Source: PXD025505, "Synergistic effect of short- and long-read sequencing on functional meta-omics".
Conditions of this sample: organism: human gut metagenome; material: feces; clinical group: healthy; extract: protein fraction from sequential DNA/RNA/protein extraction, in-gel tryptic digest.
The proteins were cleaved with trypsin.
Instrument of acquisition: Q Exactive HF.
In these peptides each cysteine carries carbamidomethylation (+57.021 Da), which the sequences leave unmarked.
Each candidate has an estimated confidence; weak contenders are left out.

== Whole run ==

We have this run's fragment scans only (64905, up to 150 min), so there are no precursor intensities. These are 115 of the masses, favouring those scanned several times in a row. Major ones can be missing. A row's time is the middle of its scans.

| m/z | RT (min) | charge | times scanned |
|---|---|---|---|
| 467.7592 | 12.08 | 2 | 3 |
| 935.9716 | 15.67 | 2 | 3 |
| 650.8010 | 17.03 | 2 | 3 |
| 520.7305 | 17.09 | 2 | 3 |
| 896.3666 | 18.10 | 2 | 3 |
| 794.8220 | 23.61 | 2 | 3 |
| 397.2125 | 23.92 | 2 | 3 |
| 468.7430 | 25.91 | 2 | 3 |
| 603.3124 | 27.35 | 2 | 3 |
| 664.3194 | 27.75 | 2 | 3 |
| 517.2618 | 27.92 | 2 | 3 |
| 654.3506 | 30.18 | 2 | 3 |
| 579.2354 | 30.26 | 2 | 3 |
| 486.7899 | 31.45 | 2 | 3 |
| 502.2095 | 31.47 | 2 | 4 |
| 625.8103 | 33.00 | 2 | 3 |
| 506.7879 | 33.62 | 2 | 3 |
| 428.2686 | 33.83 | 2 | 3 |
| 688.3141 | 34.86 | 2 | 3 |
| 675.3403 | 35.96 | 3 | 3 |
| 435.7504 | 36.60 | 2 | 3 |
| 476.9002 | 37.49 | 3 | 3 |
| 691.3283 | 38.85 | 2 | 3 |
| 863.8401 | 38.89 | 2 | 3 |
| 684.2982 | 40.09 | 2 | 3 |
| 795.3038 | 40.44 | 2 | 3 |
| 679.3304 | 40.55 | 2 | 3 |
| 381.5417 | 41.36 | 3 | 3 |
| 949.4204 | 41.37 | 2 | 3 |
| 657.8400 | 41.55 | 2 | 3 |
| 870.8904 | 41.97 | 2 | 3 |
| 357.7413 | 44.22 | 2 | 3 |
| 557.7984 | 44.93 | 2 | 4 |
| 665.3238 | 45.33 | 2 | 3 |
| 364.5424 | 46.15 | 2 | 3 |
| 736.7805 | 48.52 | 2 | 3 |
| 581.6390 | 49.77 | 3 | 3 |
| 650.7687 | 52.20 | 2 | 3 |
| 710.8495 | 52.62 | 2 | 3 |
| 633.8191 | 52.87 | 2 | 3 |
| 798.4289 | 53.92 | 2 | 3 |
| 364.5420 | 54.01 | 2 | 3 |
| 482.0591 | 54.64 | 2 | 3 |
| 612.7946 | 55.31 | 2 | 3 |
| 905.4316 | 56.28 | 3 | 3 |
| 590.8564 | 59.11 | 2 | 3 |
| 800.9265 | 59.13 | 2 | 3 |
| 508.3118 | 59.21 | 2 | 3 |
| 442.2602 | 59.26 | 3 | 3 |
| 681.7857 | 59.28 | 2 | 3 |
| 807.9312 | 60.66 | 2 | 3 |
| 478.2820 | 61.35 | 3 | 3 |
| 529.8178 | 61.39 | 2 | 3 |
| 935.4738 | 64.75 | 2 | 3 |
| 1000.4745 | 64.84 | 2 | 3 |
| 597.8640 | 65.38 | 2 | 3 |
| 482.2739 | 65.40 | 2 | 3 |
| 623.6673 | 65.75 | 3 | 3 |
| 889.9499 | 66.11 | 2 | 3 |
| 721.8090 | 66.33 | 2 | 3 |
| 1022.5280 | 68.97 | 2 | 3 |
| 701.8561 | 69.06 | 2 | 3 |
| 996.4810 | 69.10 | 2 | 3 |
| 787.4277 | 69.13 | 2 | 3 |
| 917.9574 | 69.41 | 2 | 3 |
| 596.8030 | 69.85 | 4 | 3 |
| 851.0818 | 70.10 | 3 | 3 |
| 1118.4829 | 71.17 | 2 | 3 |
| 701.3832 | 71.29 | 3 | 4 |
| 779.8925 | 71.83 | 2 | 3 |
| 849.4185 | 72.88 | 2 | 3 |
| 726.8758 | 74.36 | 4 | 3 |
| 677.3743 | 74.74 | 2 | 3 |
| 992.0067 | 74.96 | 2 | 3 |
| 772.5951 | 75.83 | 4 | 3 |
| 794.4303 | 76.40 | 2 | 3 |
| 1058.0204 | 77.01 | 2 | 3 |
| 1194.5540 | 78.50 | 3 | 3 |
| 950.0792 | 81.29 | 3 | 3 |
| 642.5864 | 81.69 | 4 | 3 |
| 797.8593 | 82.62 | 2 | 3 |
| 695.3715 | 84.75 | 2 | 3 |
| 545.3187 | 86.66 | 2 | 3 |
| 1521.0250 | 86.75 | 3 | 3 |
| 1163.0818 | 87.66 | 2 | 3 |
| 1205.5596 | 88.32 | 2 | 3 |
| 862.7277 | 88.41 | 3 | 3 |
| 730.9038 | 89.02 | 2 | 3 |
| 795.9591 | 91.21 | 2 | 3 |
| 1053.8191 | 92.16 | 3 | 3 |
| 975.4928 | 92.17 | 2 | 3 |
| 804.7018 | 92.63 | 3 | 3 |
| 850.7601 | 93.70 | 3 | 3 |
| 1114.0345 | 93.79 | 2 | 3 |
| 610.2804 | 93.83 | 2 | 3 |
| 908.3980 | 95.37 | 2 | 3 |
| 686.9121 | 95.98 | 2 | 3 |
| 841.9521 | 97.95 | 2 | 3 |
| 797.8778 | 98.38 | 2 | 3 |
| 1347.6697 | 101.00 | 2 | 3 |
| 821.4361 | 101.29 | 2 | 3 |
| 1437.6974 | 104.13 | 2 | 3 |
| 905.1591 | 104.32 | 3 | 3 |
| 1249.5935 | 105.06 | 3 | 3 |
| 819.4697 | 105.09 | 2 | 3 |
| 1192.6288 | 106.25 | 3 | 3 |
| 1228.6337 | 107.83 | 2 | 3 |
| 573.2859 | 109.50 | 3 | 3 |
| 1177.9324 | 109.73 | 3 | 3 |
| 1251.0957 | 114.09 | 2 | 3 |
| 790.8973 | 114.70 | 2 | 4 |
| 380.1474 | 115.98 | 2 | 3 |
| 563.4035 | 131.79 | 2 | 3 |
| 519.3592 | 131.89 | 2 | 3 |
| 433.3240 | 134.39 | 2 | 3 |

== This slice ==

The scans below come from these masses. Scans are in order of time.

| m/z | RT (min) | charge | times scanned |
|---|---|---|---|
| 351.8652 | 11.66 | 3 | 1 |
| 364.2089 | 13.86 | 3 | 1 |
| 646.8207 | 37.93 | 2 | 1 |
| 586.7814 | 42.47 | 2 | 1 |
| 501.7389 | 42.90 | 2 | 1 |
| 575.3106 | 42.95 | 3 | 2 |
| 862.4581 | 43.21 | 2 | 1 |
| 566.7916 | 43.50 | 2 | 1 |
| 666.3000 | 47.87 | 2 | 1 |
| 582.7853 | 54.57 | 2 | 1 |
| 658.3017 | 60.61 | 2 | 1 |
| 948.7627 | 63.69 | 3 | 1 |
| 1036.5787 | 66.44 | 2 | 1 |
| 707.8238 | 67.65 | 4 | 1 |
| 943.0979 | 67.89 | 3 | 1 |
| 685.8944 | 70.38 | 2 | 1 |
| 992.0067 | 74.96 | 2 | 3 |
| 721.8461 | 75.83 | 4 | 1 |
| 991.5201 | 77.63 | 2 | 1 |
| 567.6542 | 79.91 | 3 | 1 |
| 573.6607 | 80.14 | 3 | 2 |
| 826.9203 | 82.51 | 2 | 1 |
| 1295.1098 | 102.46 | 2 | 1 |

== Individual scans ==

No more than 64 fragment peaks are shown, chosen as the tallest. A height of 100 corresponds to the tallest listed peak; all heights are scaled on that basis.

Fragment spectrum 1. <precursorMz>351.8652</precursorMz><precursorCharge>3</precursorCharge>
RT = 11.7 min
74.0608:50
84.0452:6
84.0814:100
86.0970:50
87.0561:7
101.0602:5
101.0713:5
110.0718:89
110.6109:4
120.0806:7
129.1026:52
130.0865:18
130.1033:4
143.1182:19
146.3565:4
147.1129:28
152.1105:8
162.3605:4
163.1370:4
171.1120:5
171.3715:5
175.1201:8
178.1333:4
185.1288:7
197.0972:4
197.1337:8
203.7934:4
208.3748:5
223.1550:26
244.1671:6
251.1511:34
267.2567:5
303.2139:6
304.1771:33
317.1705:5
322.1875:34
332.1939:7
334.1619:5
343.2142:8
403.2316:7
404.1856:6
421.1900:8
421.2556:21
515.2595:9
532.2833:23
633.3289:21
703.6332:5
Putative peptide: HIAVTNDRK (confidence 0.99)
Matched peaks: 74.0608 y1++, 84.0814 imm K-NH3, 86.0970 imm L/I, 87.0561 imm N, 110.0718 imm H, 129.1026 y1-H2O, 130.0865 y1-NH3, 143.1182 int AV-CO, 147.1129 y1, 152.1105 y2++, 171.1120 int AV, 185.1288 int IA, 223.1550 a2, 251.1511 b2, 303.2139 y2, 304.1771 b3-H2O, 317.1705 y5++, 322.1875 b3, 421.2556 b4, 515.2595 y4-NH3, 532.2833 y4, 633.3289 y5

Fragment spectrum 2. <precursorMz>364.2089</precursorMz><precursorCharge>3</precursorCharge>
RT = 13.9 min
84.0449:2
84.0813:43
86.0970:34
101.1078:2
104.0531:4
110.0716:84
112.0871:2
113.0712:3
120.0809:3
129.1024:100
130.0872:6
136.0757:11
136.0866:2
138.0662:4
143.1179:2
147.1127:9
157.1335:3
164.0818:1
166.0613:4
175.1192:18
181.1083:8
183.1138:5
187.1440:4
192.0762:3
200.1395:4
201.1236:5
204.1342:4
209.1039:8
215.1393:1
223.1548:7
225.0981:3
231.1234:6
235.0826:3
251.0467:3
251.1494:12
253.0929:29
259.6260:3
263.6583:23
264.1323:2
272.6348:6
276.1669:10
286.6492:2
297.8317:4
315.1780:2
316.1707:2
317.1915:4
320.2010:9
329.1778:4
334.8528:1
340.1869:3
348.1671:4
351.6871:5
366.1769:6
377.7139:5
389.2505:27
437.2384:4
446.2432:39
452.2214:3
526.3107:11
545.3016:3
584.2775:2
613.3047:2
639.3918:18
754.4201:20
Putative peptide: AKHDLHLTR (confidence 0.99)
Matched peaks: 84.0813 imm K-NH3, 86.0970 imm L/I, 101.1078 imm K, 110.0716 imm H, 112.0871 imm R-NH3, 175.1192 y1, 183.1138 b2-NH3, 187.1440 int LT-CO, 200.1395 b2, 215.1393 int LT, 223.1548 int LH-CO, 225.0981 int HD-CO, 251.1494 int LH, 253.0929 int HD, 263.6583 y4++, 276.1669 y2, 297.8317 y7+++, 320.2010 y5++, 351.6871 b6++, 366.1769 int HDL, 377.7139 y6++, 389.2505 y3, 437.2384 y7-H2O++, 446.2432 y7++, 452.2214 b4, 526.3107 y4, 639.3918 y5, 754.4201 y6

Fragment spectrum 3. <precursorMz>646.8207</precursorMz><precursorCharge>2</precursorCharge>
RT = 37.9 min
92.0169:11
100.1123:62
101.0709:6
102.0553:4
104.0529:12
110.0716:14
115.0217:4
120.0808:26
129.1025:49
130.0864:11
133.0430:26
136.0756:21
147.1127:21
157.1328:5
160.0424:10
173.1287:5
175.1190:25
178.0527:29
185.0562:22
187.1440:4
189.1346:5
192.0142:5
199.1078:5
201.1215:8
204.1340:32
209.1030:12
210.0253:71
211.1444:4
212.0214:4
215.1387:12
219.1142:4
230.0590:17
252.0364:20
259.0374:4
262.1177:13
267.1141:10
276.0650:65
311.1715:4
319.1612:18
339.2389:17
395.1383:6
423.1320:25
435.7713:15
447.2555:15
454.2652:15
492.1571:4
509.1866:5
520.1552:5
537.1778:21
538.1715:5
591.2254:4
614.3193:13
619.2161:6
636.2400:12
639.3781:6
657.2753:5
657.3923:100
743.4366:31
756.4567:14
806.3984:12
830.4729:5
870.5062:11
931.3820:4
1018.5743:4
Putative peptide: CDFNVPLKDGK (confidence 0.99)
Matched peaks: 120.0808 imm F, 129.1025 y1-H2O, 130.0864 y1-NH3, 133.0430 a1, 147.1127 y1, 204.1340 y2, 211.1444 int PL, 262.1177 int FN, 276.0650 b2, 311.1715 int NVP, 319.1612 y3, 339.2389 int PLK, 395.1383 a3, 423.1320 b3, 447.2555 y4, 454.2652 int PLKD, 520.1552 b4-NH3, 537.1778 b4, 619.2161 b5-NH3, 636.2400 b5, 639.3781 y6-H2O, 657.3923 y6, 756.4567 y7, 870.5062 y8

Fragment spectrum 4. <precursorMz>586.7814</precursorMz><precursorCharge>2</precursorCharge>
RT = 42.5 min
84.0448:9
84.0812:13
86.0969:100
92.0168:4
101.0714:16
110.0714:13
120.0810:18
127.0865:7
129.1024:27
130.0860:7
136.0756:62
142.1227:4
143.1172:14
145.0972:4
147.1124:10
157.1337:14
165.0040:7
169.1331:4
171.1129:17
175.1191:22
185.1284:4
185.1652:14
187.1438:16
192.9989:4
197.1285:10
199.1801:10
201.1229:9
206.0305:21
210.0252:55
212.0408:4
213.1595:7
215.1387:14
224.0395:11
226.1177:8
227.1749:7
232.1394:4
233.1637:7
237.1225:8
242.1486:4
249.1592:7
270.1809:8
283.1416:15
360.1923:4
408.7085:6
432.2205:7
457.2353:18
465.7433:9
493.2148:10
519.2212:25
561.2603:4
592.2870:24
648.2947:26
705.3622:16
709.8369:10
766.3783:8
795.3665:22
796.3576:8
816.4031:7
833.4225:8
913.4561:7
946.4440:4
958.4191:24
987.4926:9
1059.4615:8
Putative peptide: ITYFSEAEGR (confidence 0.99)
Matched peaks: 84.0448 imm E-H2O, 86.0969 imm L/I, 120.0810 imm F, 136.0756 imm Y, 175.1191 y1, 187.1438 a2, 197.1285 b2-H2O, 215.1387 b2, 232.1394 y2, 360.1923 b3-H2O, 432.2205 y4, 561.2603 y5, 648.2947 y6, 795.3665 y7, 958.4191 y8, 1059.4615 y9

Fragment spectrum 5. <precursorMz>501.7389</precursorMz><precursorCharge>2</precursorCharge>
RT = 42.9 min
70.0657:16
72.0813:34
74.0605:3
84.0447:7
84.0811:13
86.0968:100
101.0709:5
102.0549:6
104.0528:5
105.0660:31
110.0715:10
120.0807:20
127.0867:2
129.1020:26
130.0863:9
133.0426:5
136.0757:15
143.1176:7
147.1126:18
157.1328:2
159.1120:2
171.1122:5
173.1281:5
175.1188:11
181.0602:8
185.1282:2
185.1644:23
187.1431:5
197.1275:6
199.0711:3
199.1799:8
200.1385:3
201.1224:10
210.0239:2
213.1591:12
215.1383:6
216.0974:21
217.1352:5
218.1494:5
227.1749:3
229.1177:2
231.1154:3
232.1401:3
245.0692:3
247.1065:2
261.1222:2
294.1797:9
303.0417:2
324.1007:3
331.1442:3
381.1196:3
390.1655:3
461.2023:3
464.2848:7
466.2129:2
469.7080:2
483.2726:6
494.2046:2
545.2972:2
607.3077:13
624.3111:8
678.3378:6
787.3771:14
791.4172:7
Putative peptide: SQYCGLFK (confidence 0.99)
Matched peaks: 84.0447 imm Q-NH3, 84.0811 imm K-NH3, 86.0968 imm L/I, 101.0709 imm Q, 120.0807 imm F, 129.1020 y1-H2O, 130.0863 y1-NH3, 133.0426 imm C(cam), 136.0757 imm Y, 147.1126 y1, 199.0711 b2-NH3, 216.0974 b2, 294.1797 y2, 331.1442 int CGL, 381.1196 int YCG, 464.2848 y4, 494.2046 int YCGL, 624.3111 y5, 787.3771 y6

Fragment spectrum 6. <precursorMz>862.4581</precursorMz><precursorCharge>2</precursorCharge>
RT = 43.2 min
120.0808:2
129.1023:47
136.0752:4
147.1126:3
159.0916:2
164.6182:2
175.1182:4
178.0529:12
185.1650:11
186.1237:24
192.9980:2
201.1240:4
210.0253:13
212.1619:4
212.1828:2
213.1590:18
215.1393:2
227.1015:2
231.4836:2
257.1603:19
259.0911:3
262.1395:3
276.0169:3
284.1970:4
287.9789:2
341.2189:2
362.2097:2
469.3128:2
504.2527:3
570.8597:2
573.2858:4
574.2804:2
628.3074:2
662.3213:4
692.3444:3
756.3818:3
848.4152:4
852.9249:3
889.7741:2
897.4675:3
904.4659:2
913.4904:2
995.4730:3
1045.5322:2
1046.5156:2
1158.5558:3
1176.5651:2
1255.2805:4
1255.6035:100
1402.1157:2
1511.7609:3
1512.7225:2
Putative peptide: VLAGKPYFSVASGGGTGR (confidence 0.99)
Matched peaks: 120.0808 imm F, 136.0752 imm Y, 175.1182 y1, 185.1650 a2, 186.1237 int GK, 213.1590 b2, 257.1603 int AGK, 284.1970 b3, 341.2189 b4, 469.3128 b5, 504.2527 y6, 628.3074 y13++, 662.3213 y8, 756.3818 y16++, 848.4152 y10, 1158.5558 y12, 1255.6035 y13, 1511.7609 y16

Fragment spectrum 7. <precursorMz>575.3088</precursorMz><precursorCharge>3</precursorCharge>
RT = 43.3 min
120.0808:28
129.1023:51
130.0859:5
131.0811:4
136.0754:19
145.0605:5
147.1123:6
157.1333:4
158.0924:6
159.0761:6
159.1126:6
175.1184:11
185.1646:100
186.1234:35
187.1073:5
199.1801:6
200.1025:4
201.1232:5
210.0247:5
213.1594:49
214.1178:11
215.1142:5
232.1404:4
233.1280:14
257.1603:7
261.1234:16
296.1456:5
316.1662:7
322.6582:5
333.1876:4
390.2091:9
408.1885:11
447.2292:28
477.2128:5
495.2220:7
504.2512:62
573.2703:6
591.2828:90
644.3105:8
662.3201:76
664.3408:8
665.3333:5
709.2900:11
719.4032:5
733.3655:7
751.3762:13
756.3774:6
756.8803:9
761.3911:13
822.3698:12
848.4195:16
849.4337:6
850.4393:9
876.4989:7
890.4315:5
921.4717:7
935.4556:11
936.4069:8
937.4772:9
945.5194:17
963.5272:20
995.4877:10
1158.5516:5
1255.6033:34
Same neutral mass as scan 6, at another charge and at about the same time. Shared peaks include that scan's b2, y1, y6, y8, y10, y12, y13 and y16++.
Putative peptide: VLAGKPYFSVASGGGTGR (confidence 0.99)
Matched peaks: 120.0808 imm F, 131.0811 int AS-CO, 136.0754 imm Y, 145.0605 int SG, 158.0924 y1-NH3, 159.0761 int AS, 159.1126 int SV-CO, 175.1184 y1, 185.1646 a2, 186.1234 int GK, 187.1073 int SV, 213.1594 b2, 215.1142 y2-NH3, 232.1404 y2, 233.1280 int PY-CO, 257.1603 int AGK, 261.1234 int PY, 296.1456 y7++, 322.6582 y8-H2O++, 333.1876 y3, 390.2091 y4, 408.1885 int PYF, 447.2292 y5, 495.2220 int PYFS, 504.2512 y6, 573.2703 y7-H2O, 591.2828 y7, 644.3105 y8-H2O, 662.3201 y8, 756.3774 y16++, 756.8803 y16++ iso1, 761.3911 y9, 848.4195 y10, 876.4989 b8, 945.5194 b9-H2O, 963.5272 b9, 995.4877 y11, 1158.5516 y12, 1255.6033 y13

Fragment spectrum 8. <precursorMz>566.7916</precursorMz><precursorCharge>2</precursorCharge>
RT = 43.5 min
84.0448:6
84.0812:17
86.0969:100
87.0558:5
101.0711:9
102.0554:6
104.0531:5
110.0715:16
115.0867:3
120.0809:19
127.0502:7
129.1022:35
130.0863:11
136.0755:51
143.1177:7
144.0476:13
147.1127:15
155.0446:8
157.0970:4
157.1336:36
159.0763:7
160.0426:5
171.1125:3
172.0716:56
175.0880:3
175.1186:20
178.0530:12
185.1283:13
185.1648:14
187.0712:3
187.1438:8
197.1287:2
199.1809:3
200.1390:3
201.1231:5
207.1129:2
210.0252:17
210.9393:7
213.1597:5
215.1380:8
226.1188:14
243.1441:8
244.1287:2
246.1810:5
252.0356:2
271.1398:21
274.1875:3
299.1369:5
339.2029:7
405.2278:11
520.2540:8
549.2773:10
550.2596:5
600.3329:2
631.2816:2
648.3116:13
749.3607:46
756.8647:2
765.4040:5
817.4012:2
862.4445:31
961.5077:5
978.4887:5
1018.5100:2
Putative peptide: GNVLTQDMVR (confidence 0.99)
Matched peaks: 84.0448 imm Q-NH3, 86.0969 imm L/I, 87.0558 imm N, 101.0711 imm Q, 104.0531 imm M, 155.0446 b2-NH3, 172.0716 b2, 175.1186 y1, 185.1648 int VL-CO, 187.1438 int LT-CO, 197.1287 int LT-H2O, 213.1597 int VL, 215.1380 int LT, 243.1441 a3, 271.1398 b3, 274.1875 y2, 405.2278 y3, 520.2540 y4, 631.2816 y5-NH3, 648.3116 y5, 749.3607 y6, 862.4445 y7, 961.5077 y8

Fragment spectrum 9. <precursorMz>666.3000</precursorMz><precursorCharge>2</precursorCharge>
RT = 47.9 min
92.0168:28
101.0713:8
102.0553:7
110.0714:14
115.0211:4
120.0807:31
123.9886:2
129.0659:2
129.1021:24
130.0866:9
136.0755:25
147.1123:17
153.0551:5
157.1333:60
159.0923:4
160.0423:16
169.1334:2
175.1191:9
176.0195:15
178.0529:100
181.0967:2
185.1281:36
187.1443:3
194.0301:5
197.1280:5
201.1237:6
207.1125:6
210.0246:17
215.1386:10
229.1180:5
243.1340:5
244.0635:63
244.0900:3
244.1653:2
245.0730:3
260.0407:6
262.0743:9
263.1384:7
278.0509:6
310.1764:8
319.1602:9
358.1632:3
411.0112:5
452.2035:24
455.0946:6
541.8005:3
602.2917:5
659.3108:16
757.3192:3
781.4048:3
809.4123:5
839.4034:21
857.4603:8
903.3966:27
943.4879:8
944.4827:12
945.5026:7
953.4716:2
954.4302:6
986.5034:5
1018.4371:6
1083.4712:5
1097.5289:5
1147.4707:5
Putative peptide: ALEDPM(ox)GPWGDK (confidence 0.99)
Matched peaks: 102.0553 imm E, 129.1021 y1-H2O, 130.0866 y1-NH3, 147.1123 y1, 157.1333 a2, 159.0923 imm W, 185.1281 b2, 319.1602 y3, 452.2035 y8++, 602.2917 y5, 659.3108 y6, 839.4034 y8-CH4SO, 903.3966 y8, 954.4302 y9-CH4SO, 1083.4712 y10-CH4SO, 1147.4707 y10

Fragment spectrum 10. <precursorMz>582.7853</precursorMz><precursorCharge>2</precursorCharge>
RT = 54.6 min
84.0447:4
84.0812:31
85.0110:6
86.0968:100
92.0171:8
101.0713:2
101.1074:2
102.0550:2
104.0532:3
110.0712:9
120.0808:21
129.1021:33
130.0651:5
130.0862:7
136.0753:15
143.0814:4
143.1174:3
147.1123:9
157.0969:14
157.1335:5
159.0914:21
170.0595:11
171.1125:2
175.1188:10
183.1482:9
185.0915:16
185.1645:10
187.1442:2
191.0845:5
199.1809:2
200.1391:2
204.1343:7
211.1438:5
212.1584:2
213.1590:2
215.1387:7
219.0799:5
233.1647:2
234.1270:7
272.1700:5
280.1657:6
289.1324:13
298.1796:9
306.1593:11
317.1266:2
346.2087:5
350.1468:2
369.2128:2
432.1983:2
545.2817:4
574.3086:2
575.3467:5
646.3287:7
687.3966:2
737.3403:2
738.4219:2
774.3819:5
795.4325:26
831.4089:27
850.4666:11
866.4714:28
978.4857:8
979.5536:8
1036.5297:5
Putative peptide: WFGQTICPR (confidence 0.99)
Matched peaks: 84.0447 imm Q-NH3, 86.0968 imm L/I, 101.0713 imm Q, 120.0808 imm F, 159.0914 imm W, 175.1188 y1, 272.1700 y2, 306.1593 a2, 432.1983 y3, 545.2817 y4, 646.3287 y5, 774.3819 y6, 831.4089 y7, 978.4857 y8

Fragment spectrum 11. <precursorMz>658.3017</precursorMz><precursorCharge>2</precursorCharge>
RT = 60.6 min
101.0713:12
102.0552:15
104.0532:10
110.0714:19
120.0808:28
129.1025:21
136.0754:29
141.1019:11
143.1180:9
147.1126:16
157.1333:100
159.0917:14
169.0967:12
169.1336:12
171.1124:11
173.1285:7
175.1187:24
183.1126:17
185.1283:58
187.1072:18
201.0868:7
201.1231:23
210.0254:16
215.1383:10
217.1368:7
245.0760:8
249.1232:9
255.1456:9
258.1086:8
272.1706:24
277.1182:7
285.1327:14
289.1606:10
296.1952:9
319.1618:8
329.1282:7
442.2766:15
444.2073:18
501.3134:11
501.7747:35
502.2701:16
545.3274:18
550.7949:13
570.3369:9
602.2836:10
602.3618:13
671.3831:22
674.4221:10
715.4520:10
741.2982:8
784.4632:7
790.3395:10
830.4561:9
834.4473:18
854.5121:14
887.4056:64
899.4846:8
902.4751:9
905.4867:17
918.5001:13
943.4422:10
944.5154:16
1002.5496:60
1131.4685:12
Compared with scan 9, the neutral mass is about 16.00 Da lighter. Shared peaks include that scan's b2, y1, y3 and y5. Shifted by that mass, divided by the ion's charge: scan 9's y8 to 887.4056, y8++ to 444.2073, y10 to 1131.4685.
Putative peptide: ALEDPMGPWGDK (confidence 0.99)
Matched peaks: 102.0552 imm E, 104.0532 imm M, 129.1025 y1-H2O, 147.1126 y1, 157.1333 a2, 159.0917 imm W, 185.1283 b2, 319.1618 y3, 444.2073 y8++, 602.2836 y5, 790.3395 y7, 887.4056 y8, 1131.4685 y10
Apparently also in the isolation window: TFHTGGIASAEDITQGLPR/3 at m/z 657.67, with 175.1187 y1, 249.1232 b2, 272.1706 y2, 442.2766 y4, 570.3369 y5, 671.3831 y6, 784.4632 y7

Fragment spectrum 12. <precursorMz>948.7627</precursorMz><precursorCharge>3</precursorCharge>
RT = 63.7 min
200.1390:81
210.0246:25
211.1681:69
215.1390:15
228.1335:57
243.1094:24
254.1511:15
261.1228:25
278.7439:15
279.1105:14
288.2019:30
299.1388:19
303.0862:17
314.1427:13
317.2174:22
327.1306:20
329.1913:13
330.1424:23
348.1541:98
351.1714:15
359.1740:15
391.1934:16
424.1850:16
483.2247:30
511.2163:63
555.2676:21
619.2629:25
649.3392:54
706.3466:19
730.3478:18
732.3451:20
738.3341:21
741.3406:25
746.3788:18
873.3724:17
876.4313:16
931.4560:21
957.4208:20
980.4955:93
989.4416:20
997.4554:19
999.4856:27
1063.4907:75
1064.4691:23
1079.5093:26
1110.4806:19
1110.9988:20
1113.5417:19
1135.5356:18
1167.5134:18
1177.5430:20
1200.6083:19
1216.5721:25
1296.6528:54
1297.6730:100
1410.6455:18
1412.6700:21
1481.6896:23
Putative peptide: SPYYINQADFVACHNPAYIHMGM(ox)K at M+1 (confidence 0.70); else SPYYINQADFVACHNPAYIHM(ox)GMK at M+1 (confidence 0.15)
Matched peaks under the best match: 314.1427 int NQA, 330.1424 b3-H2O, 348.1541 b3, 351.1714 y3, 391.1934 int YIN, 424.1850 int PYY, 511.2163 b4, 555.2676 y5-CH4SO, 619.2629 y5, 732.3451 y6, 738.3341 b6, 989.4416 y17++, 1063.4907 y9, 1110.4806 y19++, 1113.5417 y10-CH4SO, 1177.5430 y10

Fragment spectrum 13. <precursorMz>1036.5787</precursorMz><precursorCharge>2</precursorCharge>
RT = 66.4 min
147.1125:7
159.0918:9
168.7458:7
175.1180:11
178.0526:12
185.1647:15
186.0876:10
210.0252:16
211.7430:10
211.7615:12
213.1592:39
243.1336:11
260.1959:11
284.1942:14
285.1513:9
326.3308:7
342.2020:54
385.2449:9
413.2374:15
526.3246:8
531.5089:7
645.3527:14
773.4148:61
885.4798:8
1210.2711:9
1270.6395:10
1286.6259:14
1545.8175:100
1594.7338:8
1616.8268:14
Putative peptide: unknown

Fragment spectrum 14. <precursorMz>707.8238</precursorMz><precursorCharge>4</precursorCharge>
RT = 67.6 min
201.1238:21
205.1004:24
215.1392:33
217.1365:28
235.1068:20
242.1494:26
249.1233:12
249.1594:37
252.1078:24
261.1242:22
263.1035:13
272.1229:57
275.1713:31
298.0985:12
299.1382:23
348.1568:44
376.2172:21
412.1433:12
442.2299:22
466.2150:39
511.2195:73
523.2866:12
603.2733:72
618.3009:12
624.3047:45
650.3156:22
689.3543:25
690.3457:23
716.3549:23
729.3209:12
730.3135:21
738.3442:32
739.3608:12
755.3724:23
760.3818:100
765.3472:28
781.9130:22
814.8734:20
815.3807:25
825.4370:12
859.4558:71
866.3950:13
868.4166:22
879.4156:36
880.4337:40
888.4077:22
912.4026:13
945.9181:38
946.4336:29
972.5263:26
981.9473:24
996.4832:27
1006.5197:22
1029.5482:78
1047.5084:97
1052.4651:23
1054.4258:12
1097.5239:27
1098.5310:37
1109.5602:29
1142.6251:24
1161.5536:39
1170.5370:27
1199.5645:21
Putative peptide: SPYYINQADFVACHNPAYIHMGMK at M+1 (confidence 0.98)
Matched peaks: 261.1242 y2-NH3, 348.1568 b3, 466.2150 y4, 511.2195 b4, 603.2733 y5, 624.3047 b5, 716.3549 y6, 738.3442 b6, 765.3472 y13++, 814.8734 y14++, 815.3807 y14++ iso1, 866.3950 b7, 879.4156 y7, 888.4077 y15++, 945.9181 y16++, 1047.5084 y9, 1052.4651 b9, 1161.5536 y10

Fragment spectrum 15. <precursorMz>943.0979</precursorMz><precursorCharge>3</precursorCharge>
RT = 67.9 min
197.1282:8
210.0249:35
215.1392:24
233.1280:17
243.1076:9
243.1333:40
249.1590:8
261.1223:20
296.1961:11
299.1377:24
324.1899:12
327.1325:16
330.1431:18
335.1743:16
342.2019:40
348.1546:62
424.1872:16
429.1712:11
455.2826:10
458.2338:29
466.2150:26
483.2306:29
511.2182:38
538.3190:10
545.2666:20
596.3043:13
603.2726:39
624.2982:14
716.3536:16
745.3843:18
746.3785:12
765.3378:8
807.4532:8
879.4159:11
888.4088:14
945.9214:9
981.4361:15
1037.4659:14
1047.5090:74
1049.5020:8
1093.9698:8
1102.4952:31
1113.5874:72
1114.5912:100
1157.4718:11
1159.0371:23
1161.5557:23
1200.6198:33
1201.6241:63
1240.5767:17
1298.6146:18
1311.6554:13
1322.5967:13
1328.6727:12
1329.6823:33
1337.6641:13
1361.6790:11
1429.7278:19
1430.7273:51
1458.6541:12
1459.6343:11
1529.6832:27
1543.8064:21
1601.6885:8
Putative peptide: SPYYINQADFVACHNPAYIHMGMK (confidence 0.99)
Matched peaks: 261.1223 y2-NH3, 330.1431 b3-H2O, 335.1743 y3, 348.1546 b3, 424.1872 int PYY, 429.1712 int NQAD, 466.2150 y4, 511.2182 b4, 596.3043 a5, 603.2726 y5, 624.2982 b5, 716.3536 y6, 765.3378 y13++, 879.4159 y7, 888.4088 y15++, 945.9214 y16++, 981.4361 y17++, 1047.5090 y9, 1093.9698 y19-NH3++, 1102.4952 y19++, 1159.0371 y20++, 1161.5557 y10, 1240.5767 y21++, 1298.6146 b11, 1458.6541 y12, 1529.6832 b13

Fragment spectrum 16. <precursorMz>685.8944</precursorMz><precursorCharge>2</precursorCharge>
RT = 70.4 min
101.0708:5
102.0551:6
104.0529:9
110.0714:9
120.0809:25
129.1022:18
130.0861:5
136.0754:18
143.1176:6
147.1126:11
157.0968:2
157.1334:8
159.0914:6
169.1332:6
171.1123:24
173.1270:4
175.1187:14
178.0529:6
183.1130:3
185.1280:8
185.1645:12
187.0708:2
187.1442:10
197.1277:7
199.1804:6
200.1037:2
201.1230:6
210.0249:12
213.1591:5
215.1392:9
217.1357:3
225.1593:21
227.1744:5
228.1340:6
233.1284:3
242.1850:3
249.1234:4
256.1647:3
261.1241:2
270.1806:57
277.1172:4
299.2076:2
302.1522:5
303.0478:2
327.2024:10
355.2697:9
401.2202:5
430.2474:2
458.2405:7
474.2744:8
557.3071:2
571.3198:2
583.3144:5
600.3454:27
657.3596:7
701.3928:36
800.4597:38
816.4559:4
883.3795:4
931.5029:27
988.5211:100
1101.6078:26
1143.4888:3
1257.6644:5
Putative peptide: IGVIGMVTPNITR (confidence 0.99)
Matched peaks: 104.0529 imm M, 129.1022 int GV-CO, 143.1176 a2, 157.0968 int GV, 171.1123 b2, 173.1270 int VT-CO, 175.1187 y1, 183.1130 int VT-H2O, 185.1645 int VI-CO, 187.1442 int IT-CO, 197.1277 int IT-H2O, 201.1230 int VT, 213.1591 int VI, 215.1392 int IT, 228.1340 int NI, 242.1850 a3, 270.1806 b3, 302.1522 int IGM, 327.2024 int GVIG, 401.2202 int VIGM, 583.3144 y5-NH3, 600.3454 y5, 701.3928 y6, 800.4597 y7, 931.5029 y8, 988.5211 y9, 1101.6078 y10

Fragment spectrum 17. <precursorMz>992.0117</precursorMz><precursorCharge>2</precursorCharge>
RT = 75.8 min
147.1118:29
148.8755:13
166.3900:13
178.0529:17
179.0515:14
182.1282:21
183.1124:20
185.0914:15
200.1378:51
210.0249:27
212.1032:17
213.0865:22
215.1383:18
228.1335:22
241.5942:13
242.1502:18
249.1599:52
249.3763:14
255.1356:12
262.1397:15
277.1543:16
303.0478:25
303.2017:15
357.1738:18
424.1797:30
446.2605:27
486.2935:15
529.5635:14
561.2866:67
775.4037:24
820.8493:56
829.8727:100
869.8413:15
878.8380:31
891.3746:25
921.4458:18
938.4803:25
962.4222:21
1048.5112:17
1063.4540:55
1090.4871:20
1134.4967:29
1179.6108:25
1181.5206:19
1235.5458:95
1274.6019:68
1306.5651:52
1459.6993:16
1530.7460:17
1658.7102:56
Putative peptide: YIADNNIQLYTIN(deam)AIDK (confidence 0.90)
Matched peaks: 147.1118 y1, 249.1599 a2, 262.1397 y2, 277.1543 b2, 446.2605 y4, 561.2866 y5, 921.4458 y8-NH3, 938.4803 y8

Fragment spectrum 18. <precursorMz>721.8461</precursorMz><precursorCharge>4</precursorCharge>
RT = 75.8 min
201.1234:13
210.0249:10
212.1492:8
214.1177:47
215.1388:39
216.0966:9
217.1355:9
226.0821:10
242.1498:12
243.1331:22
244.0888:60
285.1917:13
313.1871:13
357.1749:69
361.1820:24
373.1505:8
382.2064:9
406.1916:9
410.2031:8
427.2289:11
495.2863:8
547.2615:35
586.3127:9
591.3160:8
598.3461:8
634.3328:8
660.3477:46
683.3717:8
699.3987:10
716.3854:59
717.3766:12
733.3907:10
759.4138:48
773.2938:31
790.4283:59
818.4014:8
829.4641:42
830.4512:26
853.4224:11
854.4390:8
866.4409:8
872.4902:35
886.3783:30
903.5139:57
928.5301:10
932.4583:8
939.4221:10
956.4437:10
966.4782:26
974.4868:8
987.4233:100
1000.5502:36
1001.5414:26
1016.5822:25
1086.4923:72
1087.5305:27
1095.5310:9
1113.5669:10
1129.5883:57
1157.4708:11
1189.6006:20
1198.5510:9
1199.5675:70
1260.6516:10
Putative peptide: LKDAGITPMTMDDAYATCVIGYHLAR at M+1 (confidence 0.85)
Matched peaks: 243.1331 b5++, 586.3127 y10-H2O++, 598.3461 b6, 699.3987 b7, 716.3854 y6, 829.4641 y7, 928.5301 y8, 1189.6006 y10, 1260.6516 y11

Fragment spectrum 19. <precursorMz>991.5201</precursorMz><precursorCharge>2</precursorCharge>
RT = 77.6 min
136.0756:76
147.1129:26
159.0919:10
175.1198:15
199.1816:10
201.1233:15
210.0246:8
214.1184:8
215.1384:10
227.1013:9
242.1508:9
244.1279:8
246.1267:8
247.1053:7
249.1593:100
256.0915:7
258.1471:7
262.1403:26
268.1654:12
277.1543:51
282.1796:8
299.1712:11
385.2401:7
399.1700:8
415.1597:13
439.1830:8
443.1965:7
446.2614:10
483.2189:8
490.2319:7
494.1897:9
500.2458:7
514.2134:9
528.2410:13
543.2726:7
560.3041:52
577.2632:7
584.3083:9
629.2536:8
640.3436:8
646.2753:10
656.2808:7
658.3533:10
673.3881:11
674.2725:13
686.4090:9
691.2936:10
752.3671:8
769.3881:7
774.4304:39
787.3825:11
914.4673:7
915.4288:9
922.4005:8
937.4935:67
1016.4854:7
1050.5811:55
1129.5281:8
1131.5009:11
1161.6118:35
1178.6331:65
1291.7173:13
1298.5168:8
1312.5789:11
Relative to scan 17, this peptide measures about 0.98 Da lighter. The peaks in common include that scan's b2, y1, y2 and y4. Shifted by that mass: scan 17's y5 to 560.3041, y8 to 937.4935.
Putative peptide: YIADNNIQLYTINAIDK (confidence 0.99)
Matched peaks: 136.0756 imm Y, 147.1129 y1, 215.1384 int TI, 242.1508 int IQ, 244.1279 y2-H2O, 249.1593 a2, 262.1403 y2, 277.1543 b2, 299.1712 int INA, 415.1597 int ADNN, 446.2614 y4, 543.2726 y5-NH3, 560.3041 y5, 577.2632 b5, 673.3881 y6, 674.2725 b6-NH3, 691.2936 b6, 774.4304 y7, 915.4288 b8-NH3, 937.4935 y8, 1050.5811 y9, 1161.6118 y10-NH3, 1178.6331 y10, 1291.7173 y11

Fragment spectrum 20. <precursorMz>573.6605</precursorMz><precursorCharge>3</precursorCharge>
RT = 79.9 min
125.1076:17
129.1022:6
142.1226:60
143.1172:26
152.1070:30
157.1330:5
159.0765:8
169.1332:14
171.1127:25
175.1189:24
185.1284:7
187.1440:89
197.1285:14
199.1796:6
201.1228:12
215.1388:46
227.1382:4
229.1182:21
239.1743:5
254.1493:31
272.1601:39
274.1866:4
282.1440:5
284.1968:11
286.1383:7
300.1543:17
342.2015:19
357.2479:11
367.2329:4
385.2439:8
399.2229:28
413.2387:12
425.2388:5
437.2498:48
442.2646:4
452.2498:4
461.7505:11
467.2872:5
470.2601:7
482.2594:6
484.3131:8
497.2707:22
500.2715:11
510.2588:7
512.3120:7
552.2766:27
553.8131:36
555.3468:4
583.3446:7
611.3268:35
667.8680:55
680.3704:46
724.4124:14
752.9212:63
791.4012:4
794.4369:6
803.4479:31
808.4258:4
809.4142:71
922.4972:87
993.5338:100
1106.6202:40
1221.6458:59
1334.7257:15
Putative peptide: LTGLLDLALEKDYVR (confidence 0.99)
Matched peaks: 143.1172 int GL-CO, 157.1330 int LA-CO, 159.0765 int TG, 171.1127 int GL, 175.1189 y1, 185.1284 int LA, 187.1440 a2, 197.1285 b2-H2O, 201.1228 int LD-CO, 215.1388 b2, 229.1182 int LD, 254.1493 b3-H2O, 272.1601 b3, 274.1866 y2, 284.1968 int GLL, 300.1543 int DLA, 342.2015 int LLD, 357.2479 a4, 367.2329 b4-H2O, 385.2439 b4, 399.2229 int GLLD, 413.2387 int LDLA, 437.2498 y3, 442.2646 int ALEK, 461.7505 y7++, 497.2707 y8++, 552.2766 y4, 553.8131 y9++, 611.3268 y10++, 667.8680 y11++, 680.3704 y5, 724.4124 y12++, 752.9212 y13++, 791.4012 y6-H2O, 794.4369 y14-H2O++, 803.4479 y14++, 809.4142 y6, 922.4972 y7, 993.5338 y8, 1106.6202 y9, 1221.6458 y10, 1334.7257 y11

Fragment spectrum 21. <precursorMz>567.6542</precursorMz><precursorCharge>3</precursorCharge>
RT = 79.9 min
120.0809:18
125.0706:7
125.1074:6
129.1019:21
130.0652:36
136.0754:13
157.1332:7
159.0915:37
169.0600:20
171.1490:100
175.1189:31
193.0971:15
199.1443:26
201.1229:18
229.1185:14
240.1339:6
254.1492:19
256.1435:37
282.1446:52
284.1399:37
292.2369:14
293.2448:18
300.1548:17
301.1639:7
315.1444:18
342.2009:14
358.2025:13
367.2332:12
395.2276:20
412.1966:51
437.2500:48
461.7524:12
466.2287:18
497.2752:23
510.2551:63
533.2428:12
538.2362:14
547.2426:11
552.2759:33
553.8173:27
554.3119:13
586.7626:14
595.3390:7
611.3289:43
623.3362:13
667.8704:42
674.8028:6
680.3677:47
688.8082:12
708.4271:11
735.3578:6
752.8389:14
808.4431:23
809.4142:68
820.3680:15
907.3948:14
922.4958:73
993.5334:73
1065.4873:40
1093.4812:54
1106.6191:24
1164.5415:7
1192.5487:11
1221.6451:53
Against scan 20, the neutral mass is about 18.02 Da lighter. The peaks in common include that scan's y7++, y8, y8++, y9, y9++, y10, y10++ and y11++. Moved by the same mass: scan 20's b3 to 254.1492, b4 to 367.2332.
Putative peptide: LT(-h2o)GLLDLALEKDYVR (confidence 0.85)
Matched peaks: 136.0754 imm Y, 175.1189 y1, 201.1229 int LD-CO, 229.1185 int LD, 254.1492 b3, 300.1548 int DLA, 342.2009 int LLD, 367.2332 b4, 437.2500 y3, 461.7524 y7++, 497.2752 y8++, 552.2759 y4, 553.8173 y9++, 595.3390 b6, 611.3289 y10++, 667.8704 y11++, 680.3677 y5, 708.4271 b7, 809.4142 y6, 922.4958 y7, 993.5334 y8, 1106.6191 y9, 1221.6451 y10

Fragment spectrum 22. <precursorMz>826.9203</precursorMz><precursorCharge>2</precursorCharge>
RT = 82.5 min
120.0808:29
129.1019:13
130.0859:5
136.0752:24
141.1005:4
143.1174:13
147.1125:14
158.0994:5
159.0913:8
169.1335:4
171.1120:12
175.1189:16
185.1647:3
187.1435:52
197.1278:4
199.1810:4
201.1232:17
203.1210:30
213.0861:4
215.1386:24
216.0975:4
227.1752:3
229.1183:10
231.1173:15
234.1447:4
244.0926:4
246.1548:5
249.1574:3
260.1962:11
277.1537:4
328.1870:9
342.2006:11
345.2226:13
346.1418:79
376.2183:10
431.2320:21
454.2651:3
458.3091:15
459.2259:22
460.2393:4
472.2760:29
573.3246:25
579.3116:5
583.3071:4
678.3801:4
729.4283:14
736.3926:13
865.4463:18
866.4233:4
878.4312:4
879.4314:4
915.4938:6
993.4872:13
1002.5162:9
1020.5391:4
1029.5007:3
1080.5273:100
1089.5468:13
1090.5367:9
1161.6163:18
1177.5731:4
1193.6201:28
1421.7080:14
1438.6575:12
Putative peptide: MVDLISQEYDIVAR at M+1 (confidence 0.99)
Matched peaks: 136.0752 imm Y, 143.1174 int VA-CO, 171.1120 int VA, 175.1189 y1, 199.1810 int LI-CO, 201.1232 int IS, 203.1210 a2, 216.0975 int SQ, 227.1752 int LI, 229.1183 int DL, 231.1173 b2, 246.1548 y2, 328.1870 int VDL, 342.2006 int DLI, 345.2226 y3, 346.1418 b3, 431.2320 a4, 458.3091 y4, 459.2259 b4, 573.3246 y5, 736.3926 y6, 865.4463 y7, 993.4872 y8, 1080.5273 y9, 1193.6201 y10, 1421.7080 y12

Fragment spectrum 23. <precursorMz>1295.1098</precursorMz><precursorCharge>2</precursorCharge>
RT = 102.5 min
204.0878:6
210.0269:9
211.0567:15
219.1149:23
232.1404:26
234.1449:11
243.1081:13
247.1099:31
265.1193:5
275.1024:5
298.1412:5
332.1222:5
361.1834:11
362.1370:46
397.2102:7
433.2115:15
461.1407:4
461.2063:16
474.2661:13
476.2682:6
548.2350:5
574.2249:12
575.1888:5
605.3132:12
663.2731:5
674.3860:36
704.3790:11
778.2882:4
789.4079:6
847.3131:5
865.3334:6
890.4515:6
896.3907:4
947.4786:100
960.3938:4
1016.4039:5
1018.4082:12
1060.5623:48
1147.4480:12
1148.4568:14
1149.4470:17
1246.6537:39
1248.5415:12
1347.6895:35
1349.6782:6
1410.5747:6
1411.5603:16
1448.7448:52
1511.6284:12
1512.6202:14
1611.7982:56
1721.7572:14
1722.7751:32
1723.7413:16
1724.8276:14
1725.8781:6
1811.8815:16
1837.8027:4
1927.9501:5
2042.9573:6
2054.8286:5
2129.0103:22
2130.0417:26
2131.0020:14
Putative peptide: M(ox)VDVSDDSLYTTWIGTDSLLEGR (confidence 0.99)
Matched peaks: 219.1149 a2, 232.1404 y2, 247.1099 b2, 265.1193 int YT, 298.1412 b3-CH4SO, 361.1834 y3, 362.1370 b3, 397.2102 b4-CH4SO, 433.2115 a4, 461.2063 b4, 474.2661 y4, 548.2350 b5, 663.2731 b6, 674.3860 y6, 778.2882 b7, 789.4079 y7, 847.3131 b8-H2O, 865.3334 b8, 890.4515 y8, 947.4786 y9, 960.3938 b9-H2O, 1060.5623 y10, 1246.6537 y11, 1347.6895 y12, 1448.7448 y13, 1511.6284 b13-H2O, 1512.6202 b13-H2O iso1, 1611.7982 y14, 1811.8815 y16, 2129.0103 y19

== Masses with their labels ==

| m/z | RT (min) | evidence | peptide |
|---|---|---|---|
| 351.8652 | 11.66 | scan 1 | HIAVTNDRK |
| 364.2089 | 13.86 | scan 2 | AKHDLHLTR |
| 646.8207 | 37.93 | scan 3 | CDFNVPLKDGK |
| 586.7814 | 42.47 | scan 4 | ITYFSEAEGR |
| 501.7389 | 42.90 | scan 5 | SQYCGLFK |
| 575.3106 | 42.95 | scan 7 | VLAGKPYFSVASGGGTGR |
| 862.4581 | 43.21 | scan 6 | VLAGKPYFSVASGGGTGR |
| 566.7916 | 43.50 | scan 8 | GNVLTQDMVR |
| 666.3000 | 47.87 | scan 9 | ALEDPM(ox)GPWGDK |
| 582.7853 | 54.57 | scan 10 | WFGQTICPR |
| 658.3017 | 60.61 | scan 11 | ALEDPMGPWGDK |
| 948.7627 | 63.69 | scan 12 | SPYYINQADFVACHNPAYIHMGM(ox)K at M+1 (site uncertain) |
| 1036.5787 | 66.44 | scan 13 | unknown |
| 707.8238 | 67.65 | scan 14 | SPYYINQADFVACHNPAYIHMGMK at M+1 |
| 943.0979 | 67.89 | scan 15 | SPYYINQADFVACHNPAYIHMGMK |
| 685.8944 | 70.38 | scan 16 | IGVIGMVTPNITR |
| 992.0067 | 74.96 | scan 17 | YIADNNIQLYTIN(deam)AIDK |
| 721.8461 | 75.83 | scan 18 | LKDAGITPMTMDDAYATCVIGYHLAR at M+1 |
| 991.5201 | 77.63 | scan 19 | YIADNNIQLYTINAIDK |
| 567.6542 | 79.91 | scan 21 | LT(-h2o)GLLDLALEKDYVR |
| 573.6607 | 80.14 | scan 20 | LTGLLDLALEKDYVR |
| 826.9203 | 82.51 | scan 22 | MVDLISQEYDIVAR at M+1 |
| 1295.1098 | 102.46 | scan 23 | M(ox)VDVSDDSLYTTWIGTDSLLEGR |